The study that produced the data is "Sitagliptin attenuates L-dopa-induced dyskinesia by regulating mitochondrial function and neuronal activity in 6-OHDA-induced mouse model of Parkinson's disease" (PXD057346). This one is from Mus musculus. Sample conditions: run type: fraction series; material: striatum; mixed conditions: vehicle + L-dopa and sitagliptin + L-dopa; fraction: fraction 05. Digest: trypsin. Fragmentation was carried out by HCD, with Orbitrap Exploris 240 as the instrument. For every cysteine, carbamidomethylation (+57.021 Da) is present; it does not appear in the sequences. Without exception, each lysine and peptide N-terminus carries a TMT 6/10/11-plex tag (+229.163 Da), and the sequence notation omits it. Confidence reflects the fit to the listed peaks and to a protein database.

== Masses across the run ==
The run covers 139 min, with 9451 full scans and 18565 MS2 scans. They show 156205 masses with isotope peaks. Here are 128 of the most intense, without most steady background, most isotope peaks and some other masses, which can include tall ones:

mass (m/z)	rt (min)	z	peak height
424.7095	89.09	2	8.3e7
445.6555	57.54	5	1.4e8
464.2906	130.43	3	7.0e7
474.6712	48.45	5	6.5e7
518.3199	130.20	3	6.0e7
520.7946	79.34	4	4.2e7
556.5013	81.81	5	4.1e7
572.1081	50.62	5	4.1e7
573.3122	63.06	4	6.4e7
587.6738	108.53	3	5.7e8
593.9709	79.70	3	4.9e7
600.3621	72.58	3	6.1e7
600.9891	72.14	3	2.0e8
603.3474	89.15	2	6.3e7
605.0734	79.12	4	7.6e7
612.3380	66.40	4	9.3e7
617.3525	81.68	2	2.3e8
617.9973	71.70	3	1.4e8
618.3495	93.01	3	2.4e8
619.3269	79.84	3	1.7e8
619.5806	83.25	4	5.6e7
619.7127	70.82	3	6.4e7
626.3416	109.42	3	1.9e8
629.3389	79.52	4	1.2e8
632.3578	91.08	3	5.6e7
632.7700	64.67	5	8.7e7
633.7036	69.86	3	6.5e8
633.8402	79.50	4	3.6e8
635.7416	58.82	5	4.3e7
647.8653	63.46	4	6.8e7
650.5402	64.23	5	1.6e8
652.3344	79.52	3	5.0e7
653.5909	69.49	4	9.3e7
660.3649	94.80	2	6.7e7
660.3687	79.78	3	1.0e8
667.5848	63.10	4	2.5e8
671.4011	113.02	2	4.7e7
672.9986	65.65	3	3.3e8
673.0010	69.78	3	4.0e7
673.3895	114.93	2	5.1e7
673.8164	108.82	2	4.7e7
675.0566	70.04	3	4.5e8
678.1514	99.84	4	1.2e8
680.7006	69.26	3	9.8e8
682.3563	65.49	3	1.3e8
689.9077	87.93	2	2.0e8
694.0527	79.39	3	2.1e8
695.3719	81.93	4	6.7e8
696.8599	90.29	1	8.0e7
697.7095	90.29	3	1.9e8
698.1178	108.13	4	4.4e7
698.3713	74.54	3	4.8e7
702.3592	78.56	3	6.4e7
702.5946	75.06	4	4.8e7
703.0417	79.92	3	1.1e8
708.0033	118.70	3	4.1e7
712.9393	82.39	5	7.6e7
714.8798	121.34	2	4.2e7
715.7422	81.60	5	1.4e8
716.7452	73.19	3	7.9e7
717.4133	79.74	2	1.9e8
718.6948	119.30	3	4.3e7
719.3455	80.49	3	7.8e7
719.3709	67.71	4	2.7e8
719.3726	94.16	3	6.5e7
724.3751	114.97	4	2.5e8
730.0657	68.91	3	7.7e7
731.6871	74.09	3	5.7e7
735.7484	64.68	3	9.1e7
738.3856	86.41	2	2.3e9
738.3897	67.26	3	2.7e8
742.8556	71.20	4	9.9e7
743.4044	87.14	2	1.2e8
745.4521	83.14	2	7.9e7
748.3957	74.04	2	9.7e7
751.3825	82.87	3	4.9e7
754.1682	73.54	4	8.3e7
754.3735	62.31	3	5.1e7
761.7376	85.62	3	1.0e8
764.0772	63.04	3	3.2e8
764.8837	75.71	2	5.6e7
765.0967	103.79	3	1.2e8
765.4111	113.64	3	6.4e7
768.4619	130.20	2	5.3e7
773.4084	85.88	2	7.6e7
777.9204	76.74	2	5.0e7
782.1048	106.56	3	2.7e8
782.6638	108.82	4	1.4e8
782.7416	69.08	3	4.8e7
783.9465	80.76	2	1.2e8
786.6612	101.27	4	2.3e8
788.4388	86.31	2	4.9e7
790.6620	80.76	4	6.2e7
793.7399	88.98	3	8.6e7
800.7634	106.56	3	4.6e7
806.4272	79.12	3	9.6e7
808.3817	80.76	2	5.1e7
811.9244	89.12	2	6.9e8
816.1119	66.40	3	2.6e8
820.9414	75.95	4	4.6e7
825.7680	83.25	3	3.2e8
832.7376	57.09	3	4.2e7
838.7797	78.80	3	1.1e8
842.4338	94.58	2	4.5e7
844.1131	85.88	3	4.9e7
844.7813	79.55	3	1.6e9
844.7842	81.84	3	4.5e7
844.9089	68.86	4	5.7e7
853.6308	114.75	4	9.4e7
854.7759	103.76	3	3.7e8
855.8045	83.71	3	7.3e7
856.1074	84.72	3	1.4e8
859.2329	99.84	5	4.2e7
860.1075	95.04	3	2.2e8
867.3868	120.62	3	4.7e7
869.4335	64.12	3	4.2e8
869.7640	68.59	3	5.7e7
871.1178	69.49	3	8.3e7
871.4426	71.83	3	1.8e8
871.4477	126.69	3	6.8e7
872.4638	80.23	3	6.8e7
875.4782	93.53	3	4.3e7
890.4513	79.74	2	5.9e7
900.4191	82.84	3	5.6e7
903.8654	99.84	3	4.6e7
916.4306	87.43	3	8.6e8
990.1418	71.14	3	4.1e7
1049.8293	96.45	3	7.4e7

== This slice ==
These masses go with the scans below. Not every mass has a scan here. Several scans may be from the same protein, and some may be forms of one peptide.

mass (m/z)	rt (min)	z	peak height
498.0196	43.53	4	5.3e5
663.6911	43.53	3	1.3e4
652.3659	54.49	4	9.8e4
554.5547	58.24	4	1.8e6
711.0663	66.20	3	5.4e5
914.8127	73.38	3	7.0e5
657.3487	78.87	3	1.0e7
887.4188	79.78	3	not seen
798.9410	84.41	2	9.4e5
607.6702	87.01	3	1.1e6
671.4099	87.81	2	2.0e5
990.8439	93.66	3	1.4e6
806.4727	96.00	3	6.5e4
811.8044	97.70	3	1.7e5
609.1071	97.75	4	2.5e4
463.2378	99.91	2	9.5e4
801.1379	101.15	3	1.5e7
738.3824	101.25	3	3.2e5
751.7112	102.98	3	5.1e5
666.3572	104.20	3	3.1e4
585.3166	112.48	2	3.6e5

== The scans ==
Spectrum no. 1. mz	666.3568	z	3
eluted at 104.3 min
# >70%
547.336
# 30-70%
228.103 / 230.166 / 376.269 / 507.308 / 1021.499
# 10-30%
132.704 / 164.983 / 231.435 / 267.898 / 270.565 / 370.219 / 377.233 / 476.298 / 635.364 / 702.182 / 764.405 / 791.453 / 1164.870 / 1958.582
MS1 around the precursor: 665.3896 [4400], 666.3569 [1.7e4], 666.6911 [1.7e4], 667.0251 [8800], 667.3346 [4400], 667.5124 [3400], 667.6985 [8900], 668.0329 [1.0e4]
First choice: FVAPFN(+0.98)DVIEQMK, 0.90
Protein: BRCA1-associated protein (Brap, Q99MP8)
Ion assignments: 376.269 y(1), 507.308 y(2), 635.364 y(3), 764.405 y(4), 377.233 b(1), 476.298 b(2), 547.336 b(3), 791.453 b(5), 1021.499 b(7), 230.166 cleaved tag

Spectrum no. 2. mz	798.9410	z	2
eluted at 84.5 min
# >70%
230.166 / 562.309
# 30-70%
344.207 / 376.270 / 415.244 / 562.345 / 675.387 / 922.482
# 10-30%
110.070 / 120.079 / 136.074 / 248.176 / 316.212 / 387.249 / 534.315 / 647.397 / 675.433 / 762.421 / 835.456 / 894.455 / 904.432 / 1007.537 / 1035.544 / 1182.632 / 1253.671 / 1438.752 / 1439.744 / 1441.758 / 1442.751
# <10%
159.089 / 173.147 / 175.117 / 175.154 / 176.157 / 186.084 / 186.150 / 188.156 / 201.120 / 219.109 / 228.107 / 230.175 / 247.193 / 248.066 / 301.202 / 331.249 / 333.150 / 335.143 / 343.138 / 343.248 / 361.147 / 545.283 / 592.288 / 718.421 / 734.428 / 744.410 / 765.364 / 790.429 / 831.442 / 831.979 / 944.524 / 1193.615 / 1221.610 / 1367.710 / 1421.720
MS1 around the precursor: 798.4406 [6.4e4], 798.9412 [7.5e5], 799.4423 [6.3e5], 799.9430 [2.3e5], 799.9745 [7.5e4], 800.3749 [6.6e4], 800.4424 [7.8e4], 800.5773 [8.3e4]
First choice: NAFISCIWK, 0.99
Protein: Exocyst complex component 1 (Exoc1, Q8R3S6)
Ion assignments: 376.270 y(1), 562.345 y(2), 675.433 y(3), 835.456 y(4), 922.482 y(5), 1182.632 y(7), 1253.671 y(8), 344.207 b(1), 415.244 b(2), 562.309 b(3), 675.387 b(4), 762.421 b(5), 1221.610 b(8), 545.283 b(3)-NH3, 744.410 b(5)-H2O, 904.432 b(6)-H2O, 316.212 a(1), 387.249 a(2), 534.315 a(3), 647.397 a(4), 734.428 a(5), 1193.615 a(8), 790.429 prec-NH3++, 201.120 int. IS, 219.109 int. AF, 248.066 int. SC, 343.138 int. ISC-H2O, 361.147 int. ISC, 120.079 immonium F, 159.089 immonium W, 230.166 cleaved tag

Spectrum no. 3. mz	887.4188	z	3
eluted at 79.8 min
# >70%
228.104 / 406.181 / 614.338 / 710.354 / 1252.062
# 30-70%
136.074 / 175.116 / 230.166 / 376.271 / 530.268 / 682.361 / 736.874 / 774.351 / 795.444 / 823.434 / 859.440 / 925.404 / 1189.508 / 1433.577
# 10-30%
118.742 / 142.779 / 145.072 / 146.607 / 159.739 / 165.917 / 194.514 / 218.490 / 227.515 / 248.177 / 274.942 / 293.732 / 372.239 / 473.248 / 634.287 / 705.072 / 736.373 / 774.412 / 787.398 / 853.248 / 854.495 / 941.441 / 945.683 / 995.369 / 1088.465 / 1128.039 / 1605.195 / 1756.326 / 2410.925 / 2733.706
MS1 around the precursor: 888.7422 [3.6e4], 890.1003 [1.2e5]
First choice: LQSLERGVN(+0.98)EDTYSGFLDCAR, 0.85; else LQ(+0.98)SLERGVNEDTYSGFLDCAR, 0.05
The fragments leave the site open.
Protein: Mitochondrial glutamate carrier 1 (Slc25a22, Q9D6M3)
Ion assignments (top candidate): 175.116 y(1), 406.181 y(3), 634.287 y(5), 925.404 y(8), 1088.465 y(9), 1189.508 y(10), 1433.577 y(12), 614.338 b(9)++, 736.373 b(11)++, 1128.039 b(18)++, 136.074 immonium Y, 230.166 cleaved tag, 736.874 b(11)++ M+1

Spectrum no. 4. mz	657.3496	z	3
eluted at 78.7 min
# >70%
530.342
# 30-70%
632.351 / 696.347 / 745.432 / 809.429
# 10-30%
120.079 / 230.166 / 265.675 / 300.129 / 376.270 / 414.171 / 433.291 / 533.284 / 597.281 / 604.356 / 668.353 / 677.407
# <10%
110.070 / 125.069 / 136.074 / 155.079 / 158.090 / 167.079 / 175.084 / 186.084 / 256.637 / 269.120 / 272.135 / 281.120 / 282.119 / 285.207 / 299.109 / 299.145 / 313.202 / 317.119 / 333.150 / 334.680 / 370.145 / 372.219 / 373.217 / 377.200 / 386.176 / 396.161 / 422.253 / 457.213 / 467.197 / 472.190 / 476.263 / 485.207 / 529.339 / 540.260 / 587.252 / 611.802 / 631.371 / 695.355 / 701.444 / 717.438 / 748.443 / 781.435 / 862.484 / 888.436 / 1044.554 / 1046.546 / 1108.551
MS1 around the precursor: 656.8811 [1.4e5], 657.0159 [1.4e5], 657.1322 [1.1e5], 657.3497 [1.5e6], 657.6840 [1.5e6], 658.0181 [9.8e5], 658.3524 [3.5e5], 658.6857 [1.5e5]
First choice: M(+15.99)YGVLPW(+15.99)NAFPGK, 0.70
Protein: Myelin proteolipid protein (Plp1, P60202), if the peptide is right
Ion assignments: 376.270 y(1), 433.291 y(2), 530.342 y(3), 265.675 y(3)++, 677.407 y(4), 748.443 y(5), 862.484 y(6), 377.200 b(1), 540.260 b(2), 597.281 b(3), 696.347 b(4), 809.429 b(5), 1108.551 b(7), 476.263 b(2)-CH4SO, 533.284 b(3)-CH4SO, 632.351 b(4)-CH4SO, 745.432 b(5)-CH4SO, 1044.554 b(7)-CH4SO, 668.353 a(4), 781.435 a(5), 155.079 int. PG, 158.090 int. NA-CO, 186.084 int. NA, 272.135 int. PW(+15.99)-CO, 300.129 int. PW(+15.99), 317.119 int. W(+15.99)N, 333.150 int. NAF, 414.171 int. PW(+15.99)N, 485.207 int. PW(+15.99)NA, 120.079 immonium F, 136.074 immonium Y, 230.166 cleaved tag

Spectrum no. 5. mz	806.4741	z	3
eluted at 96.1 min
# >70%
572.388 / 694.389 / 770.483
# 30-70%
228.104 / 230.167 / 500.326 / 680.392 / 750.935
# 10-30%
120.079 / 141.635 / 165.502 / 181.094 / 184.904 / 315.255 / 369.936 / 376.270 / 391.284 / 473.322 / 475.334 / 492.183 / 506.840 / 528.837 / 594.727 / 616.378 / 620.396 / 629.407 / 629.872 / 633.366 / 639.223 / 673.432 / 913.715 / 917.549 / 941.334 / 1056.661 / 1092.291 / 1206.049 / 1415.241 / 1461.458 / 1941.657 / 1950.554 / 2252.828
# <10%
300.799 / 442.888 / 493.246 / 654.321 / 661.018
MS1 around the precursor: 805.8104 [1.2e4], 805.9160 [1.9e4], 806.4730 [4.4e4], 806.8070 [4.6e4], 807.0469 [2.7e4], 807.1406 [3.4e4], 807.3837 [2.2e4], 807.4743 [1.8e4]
First choice: IGKLEGW(+15.99)ELFPTPKV, 0.90
Protein: NADH dehydrogenase [ubiquinone] 1 alpha subcomplex subunit 11 (Ndufa11, Q9D8B4)
Ion assignments: 475.334 y(2), 572.388 y(3), 673.432 y(4), 770.483 y(5), 917.549 y(6), 500.326 b(5)++, 1056.661 b(6), 528.837 b(6)++, 629.872 b(7)++, 694.389 b(8)++, 750.935 b(9)++, 315.255 a(1), 120.079 immonium F, 230.167 cleaved tag

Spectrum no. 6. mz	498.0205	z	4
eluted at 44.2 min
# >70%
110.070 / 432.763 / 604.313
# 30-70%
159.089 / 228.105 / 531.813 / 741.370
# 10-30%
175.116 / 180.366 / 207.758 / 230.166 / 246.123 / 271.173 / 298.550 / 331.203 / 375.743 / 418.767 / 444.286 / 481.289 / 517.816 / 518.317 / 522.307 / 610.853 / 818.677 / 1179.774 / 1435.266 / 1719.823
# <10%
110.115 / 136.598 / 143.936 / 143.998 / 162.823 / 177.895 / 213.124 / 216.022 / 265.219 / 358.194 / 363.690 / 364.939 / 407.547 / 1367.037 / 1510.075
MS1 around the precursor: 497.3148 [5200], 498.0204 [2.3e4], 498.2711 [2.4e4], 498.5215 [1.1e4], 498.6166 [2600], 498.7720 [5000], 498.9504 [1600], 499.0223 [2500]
First choice: KYNPTWHCIVGR, 0.99
Protein: Dynein light chain 2, cytoplasmic (Dynll2, Q9D0M5) (or a close relative)
Ion assignments: 175.116 y(1), 331.203 y(3), 444.286 y(4), 604.313 y(5), 741.370 y(6), 375.743 b(2)++, 432.763 b(3)++, 481.289 b(4)++, 531.813 b(5)++, 110.070 immonium H, 159.089 immonium W, 230.166 cleaved tag

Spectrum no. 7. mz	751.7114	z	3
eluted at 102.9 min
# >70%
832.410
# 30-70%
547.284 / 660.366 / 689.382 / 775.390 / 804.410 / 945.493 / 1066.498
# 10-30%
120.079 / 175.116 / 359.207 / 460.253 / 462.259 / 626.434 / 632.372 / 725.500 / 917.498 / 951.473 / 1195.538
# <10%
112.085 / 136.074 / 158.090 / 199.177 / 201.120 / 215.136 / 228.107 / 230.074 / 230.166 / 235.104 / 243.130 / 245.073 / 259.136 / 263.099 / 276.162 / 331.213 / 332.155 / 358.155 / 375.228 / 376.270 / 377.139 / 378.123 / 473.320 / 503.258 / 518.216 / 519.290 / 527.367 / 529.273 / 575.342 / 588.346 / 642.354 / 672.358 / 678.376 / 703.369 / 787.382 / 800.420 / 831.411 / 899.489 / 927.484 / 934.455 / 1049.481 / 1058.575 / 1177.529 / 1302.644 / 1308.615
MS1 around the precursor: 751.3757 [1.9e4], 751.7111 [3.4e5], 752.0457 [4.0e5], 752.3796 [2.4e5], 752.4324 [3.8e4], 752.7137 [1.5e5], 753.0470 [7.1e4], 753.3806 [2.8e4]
First choice: ETSIN(+0.98)GLLEDFDNISVTR, 0.99
Protein: Serine/threonine-protein kinase PAK 5 (Pak5, Q8C015)
Ion assignments: 175.116 y(1), 276.162 y(2), 375.228 y(3), 462.259 y(4), 575.342 y(5), 689.382 y(6), 804.410 y(7), 951.473 y(8), 1066.498 y(9), 1195.538 y(10), 1308.615 y(11), 359.207 b(1), 460.253 b(2), 547.284 b(3), 660.366 b(4), 775.390 b(5), 832.410 b(6), 945.493 b(7), 1058.575 b(8), 1302.644 b(10), 158.090 y(1)-NH3, 259.136 y(2)-NH3, 672.358 y(6)-NH3, 787.382 y(7)-NH3, 934.455 y(8)-NH3, 1049.481 y(9)-NH3, 1177.529 y(10)-H2O, 529.273 b(3)-H2O, 642.354 b(4)-H2O, 927.484 b(7)-H2O, 331.213 a(1), 519.290 a(3), 632.372 a(4), 917.498 a(7), 201.120 int. SI, 215.136 int. LE-CO, 230.074 int. DN, 235.104 int. DF-CO, 243.130 int. LE, 245.073 int. ED, 263.099 int. DF, 358.155 int. LED, 377.139 int. FDN, 378.123 int. DFD, 112.085 immonium R-NH3, 120.079 immonium F, 230.166 cleaved tag

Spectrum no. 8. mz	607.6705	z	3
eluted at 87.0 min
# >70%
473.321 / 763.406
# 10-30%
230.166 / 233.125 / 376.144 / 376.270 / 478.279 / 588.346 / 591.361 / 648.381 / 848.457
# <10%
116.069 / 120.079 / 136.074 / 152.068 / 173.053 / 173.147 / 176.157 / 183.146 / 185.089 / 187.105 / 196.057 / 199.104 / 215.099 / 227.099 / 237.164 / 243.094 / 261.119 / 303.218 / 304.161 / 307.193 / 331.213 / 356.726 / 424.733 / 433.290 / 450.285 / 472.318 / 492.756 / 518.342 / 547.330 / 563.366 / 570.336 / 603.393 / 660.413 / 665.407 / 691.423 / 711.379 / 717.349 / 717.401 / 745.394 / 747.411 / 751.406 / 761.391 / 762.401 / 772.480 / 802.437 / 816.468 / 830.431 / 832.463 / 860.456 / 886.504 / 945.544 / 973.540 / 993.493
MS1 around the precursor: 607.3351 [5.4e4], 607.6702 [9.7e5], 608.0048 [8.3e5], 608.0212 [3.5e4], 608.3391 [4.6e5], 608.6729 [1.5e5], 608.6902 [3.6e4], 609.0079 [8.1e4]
First choice: TFLGDPIPYDPK, 0.99
Protein: DGAT1/2-independent enzyme synthesizing storage lipids (Tmem68, Q9D850)
Ion assignments: 376.270 y(1), 473.321 y(2), 237.164 y(2)++, 588.346 y(3), 751.406 y(4), 848.457 y(5), 424.733 y(5)++, 331.213 b(1), 478.279 b(2), 591.361 b(3), 648.381 b(4), 763.406 b(5), 860.456 b(6), 973.540 b(7), 570.336 y(3)-H2O, 745.394 b(5)-H2O, 303.218 a(1), 450.285 a(2), 563.366 a(3), 832.463 a(6), 945.544 a(7), 173.053 int. GD, 233.125 int. PY-CO, 261.119 int. PY, 376.144 int. PYD, 120.079 immonium F, 136.074 immonium Y, 230.166 cleaved tag

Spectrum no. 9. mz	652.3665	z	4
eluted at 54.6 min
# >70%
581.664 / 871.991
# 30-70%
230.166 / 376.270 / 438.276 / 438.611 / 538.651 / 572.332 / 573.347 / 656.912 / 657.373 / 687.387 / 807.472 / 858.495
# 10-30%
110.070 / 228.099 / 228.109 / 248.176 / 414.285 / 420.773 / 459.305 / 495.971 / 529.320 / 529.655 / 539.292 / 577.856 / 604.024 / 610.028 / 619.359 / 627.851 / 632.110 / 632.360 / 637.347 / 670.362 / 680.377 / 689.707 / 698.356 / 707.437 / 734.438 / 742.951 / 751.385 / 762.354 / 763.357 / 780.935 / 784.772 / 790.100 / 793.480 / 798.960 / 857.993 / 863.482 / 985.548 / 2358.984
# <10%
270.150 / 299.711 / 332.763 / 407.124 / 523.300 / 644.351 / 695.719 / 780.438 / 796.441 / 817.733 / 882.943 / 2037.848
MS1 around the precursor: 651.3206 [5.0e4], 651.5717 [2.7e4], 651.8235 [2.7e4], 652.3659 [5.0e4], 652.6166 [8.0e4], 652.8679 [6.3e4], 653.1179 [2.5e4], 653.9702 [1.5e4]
First choice: IVRIEKDTAEEINNM(+15.99)K, 0.99
Protein: BRCA1-associated protein (Brap, Q99MP8)
Ion assignments: 376.270 y(1), 523.300 y(2), 637.347 y(3), 751.385 y(4), 299.711 b(3)++, 420.773 b(5)++, 656.912 b(7)++, 438.276 b(7)+++, 707.437 b(8)++, 742.951 b(9)++, 807.472 b(10)++, 538.651 b(10)+++, 871.991 b(11)++, 581.664 b(11)+++, 619.359 b(12)+++, 985.548 b(13)++, 657.373 b(13)+++, 459.305 y(2)-CH4SO, 573.347 y(3)-CH4SO, 687.387 y(4)-CH4SO, 734.438 b(9)-NH3++, 798.960 b(10)-NH3++, 863.482 b(11)-NH3++, 230.166 cleaved tag, 438.611 b(7)+++ M+1

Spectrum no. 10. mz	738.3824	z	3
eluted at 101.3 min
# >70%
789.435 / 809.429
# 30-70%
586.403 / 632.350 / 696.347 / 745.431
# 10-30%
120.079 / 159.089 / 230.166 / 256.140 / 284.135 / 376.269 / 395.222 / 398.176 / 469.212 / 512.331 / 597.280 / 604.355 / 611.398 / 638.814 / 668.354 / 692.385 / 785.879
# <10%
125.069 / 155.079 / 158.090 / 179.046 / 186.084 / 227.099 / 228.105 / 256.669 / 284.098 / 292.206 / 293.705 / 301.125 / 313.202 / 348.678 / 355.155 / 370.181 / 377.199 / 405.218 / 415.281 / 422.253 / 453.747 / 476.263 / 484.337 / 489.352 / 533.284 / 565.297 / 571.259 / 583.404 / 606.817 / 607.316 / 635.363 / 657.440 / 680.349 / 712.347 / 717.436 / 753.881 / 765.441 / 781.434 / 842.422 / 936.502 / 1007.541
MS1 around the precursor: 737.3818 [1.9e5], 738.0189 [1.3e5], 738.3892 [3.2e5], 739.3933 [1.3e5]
First choice: M(+15.99)YGVLPWNAFPGKVC, 0.99
Protein: Myelin proteolipid protein (Plp1, P60202)
Ion assignments: 179.046 y(1), 635.363 y(3), 692.385 y(4), 789.435 y(5), 395.222 y(5)++, 936.502 y(6), 1007.541 y(7), 377.199 b(1), 597.280 b(3), 696.347 b(4), 809.429 b(5), 476.263 b(2)-CH4SO, 533.284 b(3)-CH4SO, 632.350 b(4)-CH4SO, 745.431 b(5)-CH4SO, 668.354 a(4), 781.434 a(5), 155.079 int. PG, 158.090 int. NA-CO, 186.084 int. NA, 256.140 int. PW-CO, 284.135 int. PW, 301.125 int. WN, 398.176 int. PWN, 415.281 int. GK, 469.212 int. PWNA, 512.331 int. PGK, 611.398 int. PGKV, 120.079 immonium F, 159.089 immonium W, 230.166 cleaved tag

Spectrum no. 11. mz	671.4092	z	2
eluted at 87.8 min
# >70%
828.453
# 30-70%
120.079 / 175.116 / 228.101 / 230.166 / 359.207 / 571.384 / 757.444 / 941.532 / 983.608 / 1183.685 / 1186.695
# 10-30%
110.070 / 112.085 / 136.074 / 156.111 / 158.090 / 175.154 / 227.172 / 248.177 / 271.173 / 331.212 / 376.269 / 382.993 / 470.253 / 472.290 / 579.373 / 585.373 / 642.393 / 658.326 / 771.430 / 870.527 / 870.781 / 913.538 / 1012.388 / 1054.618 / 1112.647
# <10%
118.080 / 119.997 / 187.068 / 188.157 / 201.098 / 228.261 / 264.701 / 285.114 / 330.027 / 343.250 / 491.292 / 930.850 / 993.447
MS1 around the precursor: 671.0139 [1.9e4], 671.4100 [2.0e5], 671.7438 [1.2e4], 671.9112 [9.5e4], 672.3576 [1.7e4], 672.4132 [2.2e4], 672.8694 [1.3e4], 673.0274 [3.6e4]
First choice: ELLGQ(+0.98)GLLLR, 0.99
Protein: Eukaryotic translation initiation factor 3 subunit C (Eif3c, Q8R1B4)
Ion assignments: 175.116 y(1), 571.384 y(5), 757.444 y(7), 870.527 y(8), 983.608 y(9), 359.207 b(1), 472.290 b(2), 585.373 b(3), 642.393 b(4), 771.430 b(5), 828.453 b(6), 941.532 b(7), 1054.618 b(8), 158.090 y(1)-NH3, 271.173 y(2)-NH3, 331.212 a(1), 913.538 a(7), 187.068 int. GQ(+0.98), 227.172 int. LL, 112.085 immonium R-NH3, 230.166 cleaved tag

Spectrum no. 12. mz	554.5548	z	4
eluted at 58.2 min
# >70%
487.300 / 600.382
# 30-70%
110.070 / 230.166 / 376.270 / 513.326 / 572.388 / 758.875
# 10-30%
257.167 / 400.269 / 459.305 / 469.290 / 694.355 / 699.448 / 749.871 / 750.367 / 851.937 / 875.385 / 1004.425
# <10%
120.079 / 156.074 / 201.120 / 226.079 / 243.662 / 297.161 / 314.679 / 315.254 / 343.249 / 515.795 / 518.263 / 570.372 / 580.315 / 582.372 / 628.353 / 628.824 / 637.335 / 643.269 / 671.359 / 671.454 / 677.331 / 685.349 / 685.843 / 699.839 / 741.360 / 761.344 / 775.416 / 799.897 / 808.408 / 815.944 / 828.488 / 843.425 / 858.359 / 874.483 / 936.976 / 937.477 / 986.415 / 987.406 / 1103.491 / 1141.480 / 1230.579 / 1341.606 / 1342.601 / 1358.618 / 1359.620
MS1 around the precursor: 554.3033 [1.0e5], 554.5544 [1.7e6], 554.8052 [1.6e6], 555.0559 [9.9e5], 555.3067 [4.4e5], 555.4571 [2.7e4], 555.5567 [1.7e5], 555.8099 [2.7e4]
First choice: LGSLVENNERVFDHK, 0.99
Protein: Eukaryotic translation initiation factor 3 subunit C (Eif3c, Q8R1B4)
Ion assignments: 376.270 y(1), 513.326 y(2), 257.167 y(2)++, 628.353 y(3), 314.679 y(3)++, 775.416 y(4), 874.483 y(5), 515.795 y(6)++, 580.315 y(7)++, 637.335 y(8)++, 694.355 y(9)++, 758.875 y(10)++, 808.408 y(11)++, 936.976 y(14)++, 343.249 b(1), 400.269 b(2), 487.300 b(3), 600.382 b(4), 699.448 b(5), 828.488 b(6), 671.359 b(10)++, 851.937 b(13)++, 628.824 y(8)-NH3++, 685.349 y(9)-H2O++, 685.843 y(9)-NH3++, 749.871 y(10)-H2O++, 750.367 y(10)-NH3++, 799.897 y(11)-NH3++, 469.290 b(3)-H2O, 582.372 b(4)-H2O, 843.425 b(13)-NH3++, 315.254 a(1), 459.305 a(3), 572.388 a(4), 671.454 a(5), 201.120 int. SL, 518.263 int. RVFD, 110.070 immonium H, 120.079 immonium F, 230.166 cleaved tag, 937.477 y(14)++ M+1

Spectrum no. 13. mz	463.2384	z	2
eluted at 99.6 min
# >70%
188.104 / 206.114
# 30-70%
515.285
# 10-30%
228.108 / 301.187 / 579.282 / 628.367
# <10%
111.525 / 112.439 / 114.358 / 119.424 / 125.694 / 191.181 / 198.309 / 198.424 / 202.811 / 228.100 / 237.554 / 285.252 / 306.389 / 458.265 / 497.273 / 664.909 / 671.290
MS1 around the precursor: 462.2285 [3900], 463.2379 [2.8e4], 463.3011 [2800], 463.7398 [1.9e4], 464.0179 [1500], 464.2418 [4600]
First choice: no reliable match

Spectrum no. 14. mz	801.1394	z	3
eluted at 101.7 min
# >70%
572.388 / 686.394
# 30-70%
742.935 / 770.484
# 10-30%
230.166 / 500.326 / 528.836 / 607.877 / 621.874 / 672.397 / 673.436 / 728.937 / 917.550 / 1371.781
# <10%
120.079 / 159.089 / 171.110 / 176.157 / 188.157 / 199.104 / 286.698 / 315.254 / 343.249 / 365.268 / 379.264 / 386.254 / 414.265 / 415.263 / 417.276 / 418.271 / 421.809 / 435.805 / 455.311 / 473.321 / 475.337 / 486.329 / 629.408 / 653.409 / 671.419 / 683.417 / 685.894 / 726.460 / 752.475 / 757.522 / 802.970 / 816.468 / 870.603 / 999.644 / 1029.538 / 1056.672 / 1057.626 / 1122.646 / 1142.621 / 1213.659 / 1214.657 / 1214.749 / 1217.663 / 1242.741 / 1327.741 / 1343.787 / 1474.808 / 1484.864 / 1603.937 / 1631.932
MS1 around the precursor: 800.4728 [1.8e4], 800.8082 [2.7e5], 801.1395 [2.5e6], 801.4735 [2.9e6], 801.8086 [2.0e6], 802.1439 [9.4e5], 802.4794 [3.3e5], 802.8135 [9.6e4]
Relative to scan 5, this peptide measures about 16.00 Da lighter. Shared peaks include that scan's b(5)++, b(6), b(6)++, y(2), y(3), y(4), y(5) and y(6). Shifted by that mass, divided by the ion's charge: that scan's b(7)++ to 621.874, b(8)++ to 686.394, b(9)++ to 742.935.
First choice: IGKLEGWELFPTPKV, 0.99
Protein: NADH dehydrogenase [ubiquinone] 1 alpha subcomplex subunit 11 (Ndufa11, Q9D8B4)
Ion assignments: 475.337 y(2), 572.388 y(3), 286.698 y(3)++, 673.436 y(4), 770.484 y(5), 917.550 y(6), 343.249 b(1), 757.522 b(3), 379.264 b(3)++, 870.603 b(4), 435.805 b(4)++, 999.644 b(5), 500.326 b(5)++, 1056.672 b(6), 528.836 b(6)++, 1242.741 b(7), 621.874 b(7)++, 1371.781 b(8), 686.394 b(8)++, 1484.864 b(9), 742.935 b(9)++, 1631.932 b(10), 816.468 b(10)++, 752.475 y(5)-H2O, 1327.741 y(9)-H2O, 315.254 a(1), 1214.749 a(7), 1343.787 a(8), 1603.937 a(10), 171.110 int. PT-CO, 199.104 int. PT, 455.311 int. PK, 653.409 int. PTPK, 120.079 immonium F, 159.089 immonium W, 230.166 cleaved tag

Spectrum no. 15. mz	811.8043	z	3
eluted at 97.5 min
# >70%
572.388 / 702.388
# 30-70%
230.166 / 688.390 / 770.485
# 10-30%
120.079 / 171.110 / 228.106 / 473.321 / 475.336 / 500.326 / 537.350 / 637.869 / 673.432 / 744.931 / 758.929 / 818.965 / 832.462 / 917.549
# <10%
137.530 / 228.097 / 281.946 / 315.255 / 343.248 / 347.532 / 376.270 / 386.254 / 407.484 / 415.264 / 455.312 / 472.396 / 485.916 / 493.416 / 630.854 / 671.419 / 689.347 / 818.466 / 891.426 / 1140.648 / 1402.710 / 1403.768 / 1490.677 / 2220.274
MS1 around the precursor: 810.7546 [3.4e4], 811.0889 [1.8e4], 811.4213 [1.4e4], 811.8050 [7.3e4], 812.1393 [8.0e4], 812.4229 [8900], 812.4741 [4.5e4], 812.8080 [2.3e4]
Against scan 14, this peptide measures about 31.99 Da heavier. The peaks in common include scan 14's b(1), b(5)++, y(2), y(3), y(4), y(5) and y(6). Moved by the same mass, divided by the ion's charge: scan 14's b(7)++ to 637.869, b(8) to 1403.768, b(8)++ to 702.388, b(9)++ to 758.929, b(10)++ to 832.462.
First choice: IGKLEGW(+31.99)ELFPTPKV, 0.85
Protein: NADH dehydrogenase [ubiquinone] 1 alpha subcomplex subunit 11 (Ndufa11, Q9D8B4)
Ion assignments: 475.336 y(2), 572.388 y(3), 673.432 y(4), 770.485 y(5), 917.549 y(6), 343.248 b(1), 500.326 b(5)++, 637.869 b(7)++, 1403.768 b(8), 702.388 b(8)++, 758.929 b(9)++, 832.462 b(10)++, 315.255 a(1), 455.312 int. PK, 120.079 immonium F, 230.166 cleaved tag

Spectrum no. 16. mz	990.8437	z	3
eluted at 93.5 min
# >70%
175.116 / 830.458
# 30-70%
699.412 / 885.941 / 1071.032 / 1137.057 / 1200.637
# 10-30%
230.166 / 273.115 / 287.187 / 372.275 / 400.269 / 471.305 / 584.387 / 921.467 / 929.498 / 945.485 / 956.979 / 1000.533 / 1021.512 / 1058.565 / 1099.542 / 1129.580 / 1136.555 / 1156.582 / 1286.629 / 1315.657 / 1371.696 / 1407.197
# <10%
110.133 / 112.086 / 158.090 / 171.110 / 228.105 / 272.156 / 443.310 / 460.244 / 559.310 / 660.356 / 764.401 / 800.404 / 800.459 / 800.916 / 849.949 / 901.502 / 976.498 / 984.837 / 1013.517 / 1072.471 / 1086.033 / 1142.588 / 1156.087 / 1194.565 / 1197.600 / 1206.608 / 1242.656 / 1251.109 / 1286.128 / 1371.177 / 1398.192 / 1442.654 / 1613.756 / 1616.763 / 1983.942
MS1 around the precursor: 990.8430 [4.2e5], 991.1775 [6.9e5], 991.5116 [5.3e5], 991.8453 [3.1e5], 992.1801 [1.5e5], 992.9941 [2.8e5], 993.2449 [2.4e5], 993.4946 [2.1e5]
First choice: GLALDTEAELERQDAALDGITVAVDR, 0.99
Protein: Synaptosomal-associated protein 47 (Snap47, Q8R570)
Ion assignments: 175.116 y(1), 460.244 y(4), 559.310 y(5), 660.356 y(6), 830.458 y(8), 945.485 y(9), 1058.565 y(10), 1200.637 y(12), 1315.657 y(13), 1021.512 y(19)++, 1086.033 y(20)++, 1136.555 y(21)++, 1286.128 y(24)++, 287.187 b(1), 400.269 b(2), 471.305 b(3), 584.387 b(4), 699.412 b(5), 800.459 b(6), 929.498 b(7), 1000.533 b(8), 1129.580 b(9), 1242.656 b(10), 1371.696 b(11), 764.401 b(12)++, 885.941 b(14)++, 921.467 b(15)++, 956.979 b(16)++, 1013.517 b(17)++, 1071.032 b(18)++, 1099.542 b(19)++, 1156.087 b(20)++, 1206.608 b(21)++, 158.090 y(1)-NH3, 273.115 y(2)-NH3, 1197.600 b(21)-H2O++, 372.275 a(2), 443.310 a(3), 901.502 a(7), 984.837 prec-H2O+++, 171.110 int. GI, 272.156 int. GIT, 112.086 immonium R-NH3, 230.166 cleaved tag, 1137.057 y(21)++ M+1, 1156.582 b(20)++ M+1, 1286.629 y(24)++ M+1

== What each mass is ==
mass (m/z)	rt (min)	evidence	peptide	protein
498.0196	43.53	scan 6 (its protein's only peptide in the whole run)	KYNPTWHCIVGR	Dynll2 (or a close relative) (rests on one peptide)
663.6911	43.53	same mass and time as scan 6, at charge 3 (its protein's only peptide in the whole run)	KYNPTWHCIVGR	Dynll2 (or a close relative) (rests on one peptide)
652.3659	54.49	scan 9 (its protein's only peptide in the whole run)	IVRIEKDTAEEINNM(+15.99)K	Brap (rests on one peptide)
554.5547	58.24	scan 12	LGSLVENNERVFDHK	Eif3c
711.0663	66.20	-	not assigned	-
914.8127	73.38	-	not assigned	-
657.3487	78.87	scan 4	M(+15.99)YGVLPW(+15.99)NAFPGK (uncertain)	Plp1, if the peptide is right
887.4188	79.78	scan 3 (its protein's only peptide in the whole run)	LQSLERGVN(+0.98)EDTYSGFLDCAR (site uncertain)	Slc25a22 (rests on one peptide)
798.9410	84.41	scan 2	NAFISCIWK	Exoc1
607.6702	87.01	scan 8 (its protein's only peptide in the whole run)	TFLGDPIPYDPK	Tmem68 (rests on one peptide)
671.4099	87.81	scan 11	ELLGQ(+0.98)GLLLR	Eif3c
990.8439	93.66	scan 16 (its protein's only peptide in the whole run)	GLALDTEAELERQDAALDGITVAVDR	Snap47 (rests on one peptide)
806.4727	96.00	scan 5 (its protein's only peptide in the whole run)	IGKLEGW(+15.99)ELFPTPKV	Ndufa11 (rests on one peptide)
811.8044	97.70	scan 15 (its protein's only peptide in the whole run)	IGKLEGW(+31.99)ELFPTPKV	Ndufa11 (rests on one peptide)
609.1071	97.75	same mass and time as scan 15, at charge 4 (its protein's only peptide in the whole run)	IGKLEGW(+31.99)ELFPTPKV	Ndufa11 (rests on one peptide)
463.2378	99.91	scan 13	not assigned	-
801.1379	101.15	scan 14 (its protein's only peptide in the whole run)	IGKLEGWELFPTPKV	Ndufa11 (rests on one peptide)
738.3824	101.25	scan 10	M(+15.99)YGVLPWNAFPGKVC	Plp1
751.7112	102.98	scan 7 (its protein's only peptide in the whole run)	ETSIN(+0.98)GLLEDFDNISVTR	Pak5 (rests on one peptide)
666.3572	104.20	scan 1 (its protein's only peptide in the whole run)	FVAPFN(+0.98)DVIEQMK	Brap (rests on one peptide)
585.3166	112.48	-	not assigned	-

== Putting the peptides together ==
- Scans 1 and 9: 2 peptides of BRCA1-associated protein (Brap, Q99MP8). These scans cover residues 179-191 and 426-441 of its 591 residues.
- Scans 11 and 12: 2 peptides of Eukaryotic translation initiation factor 3 subunit C (Eif3c, Q8R1B4). These scans cover residues 642-651 and 861-875 of its 911 residues.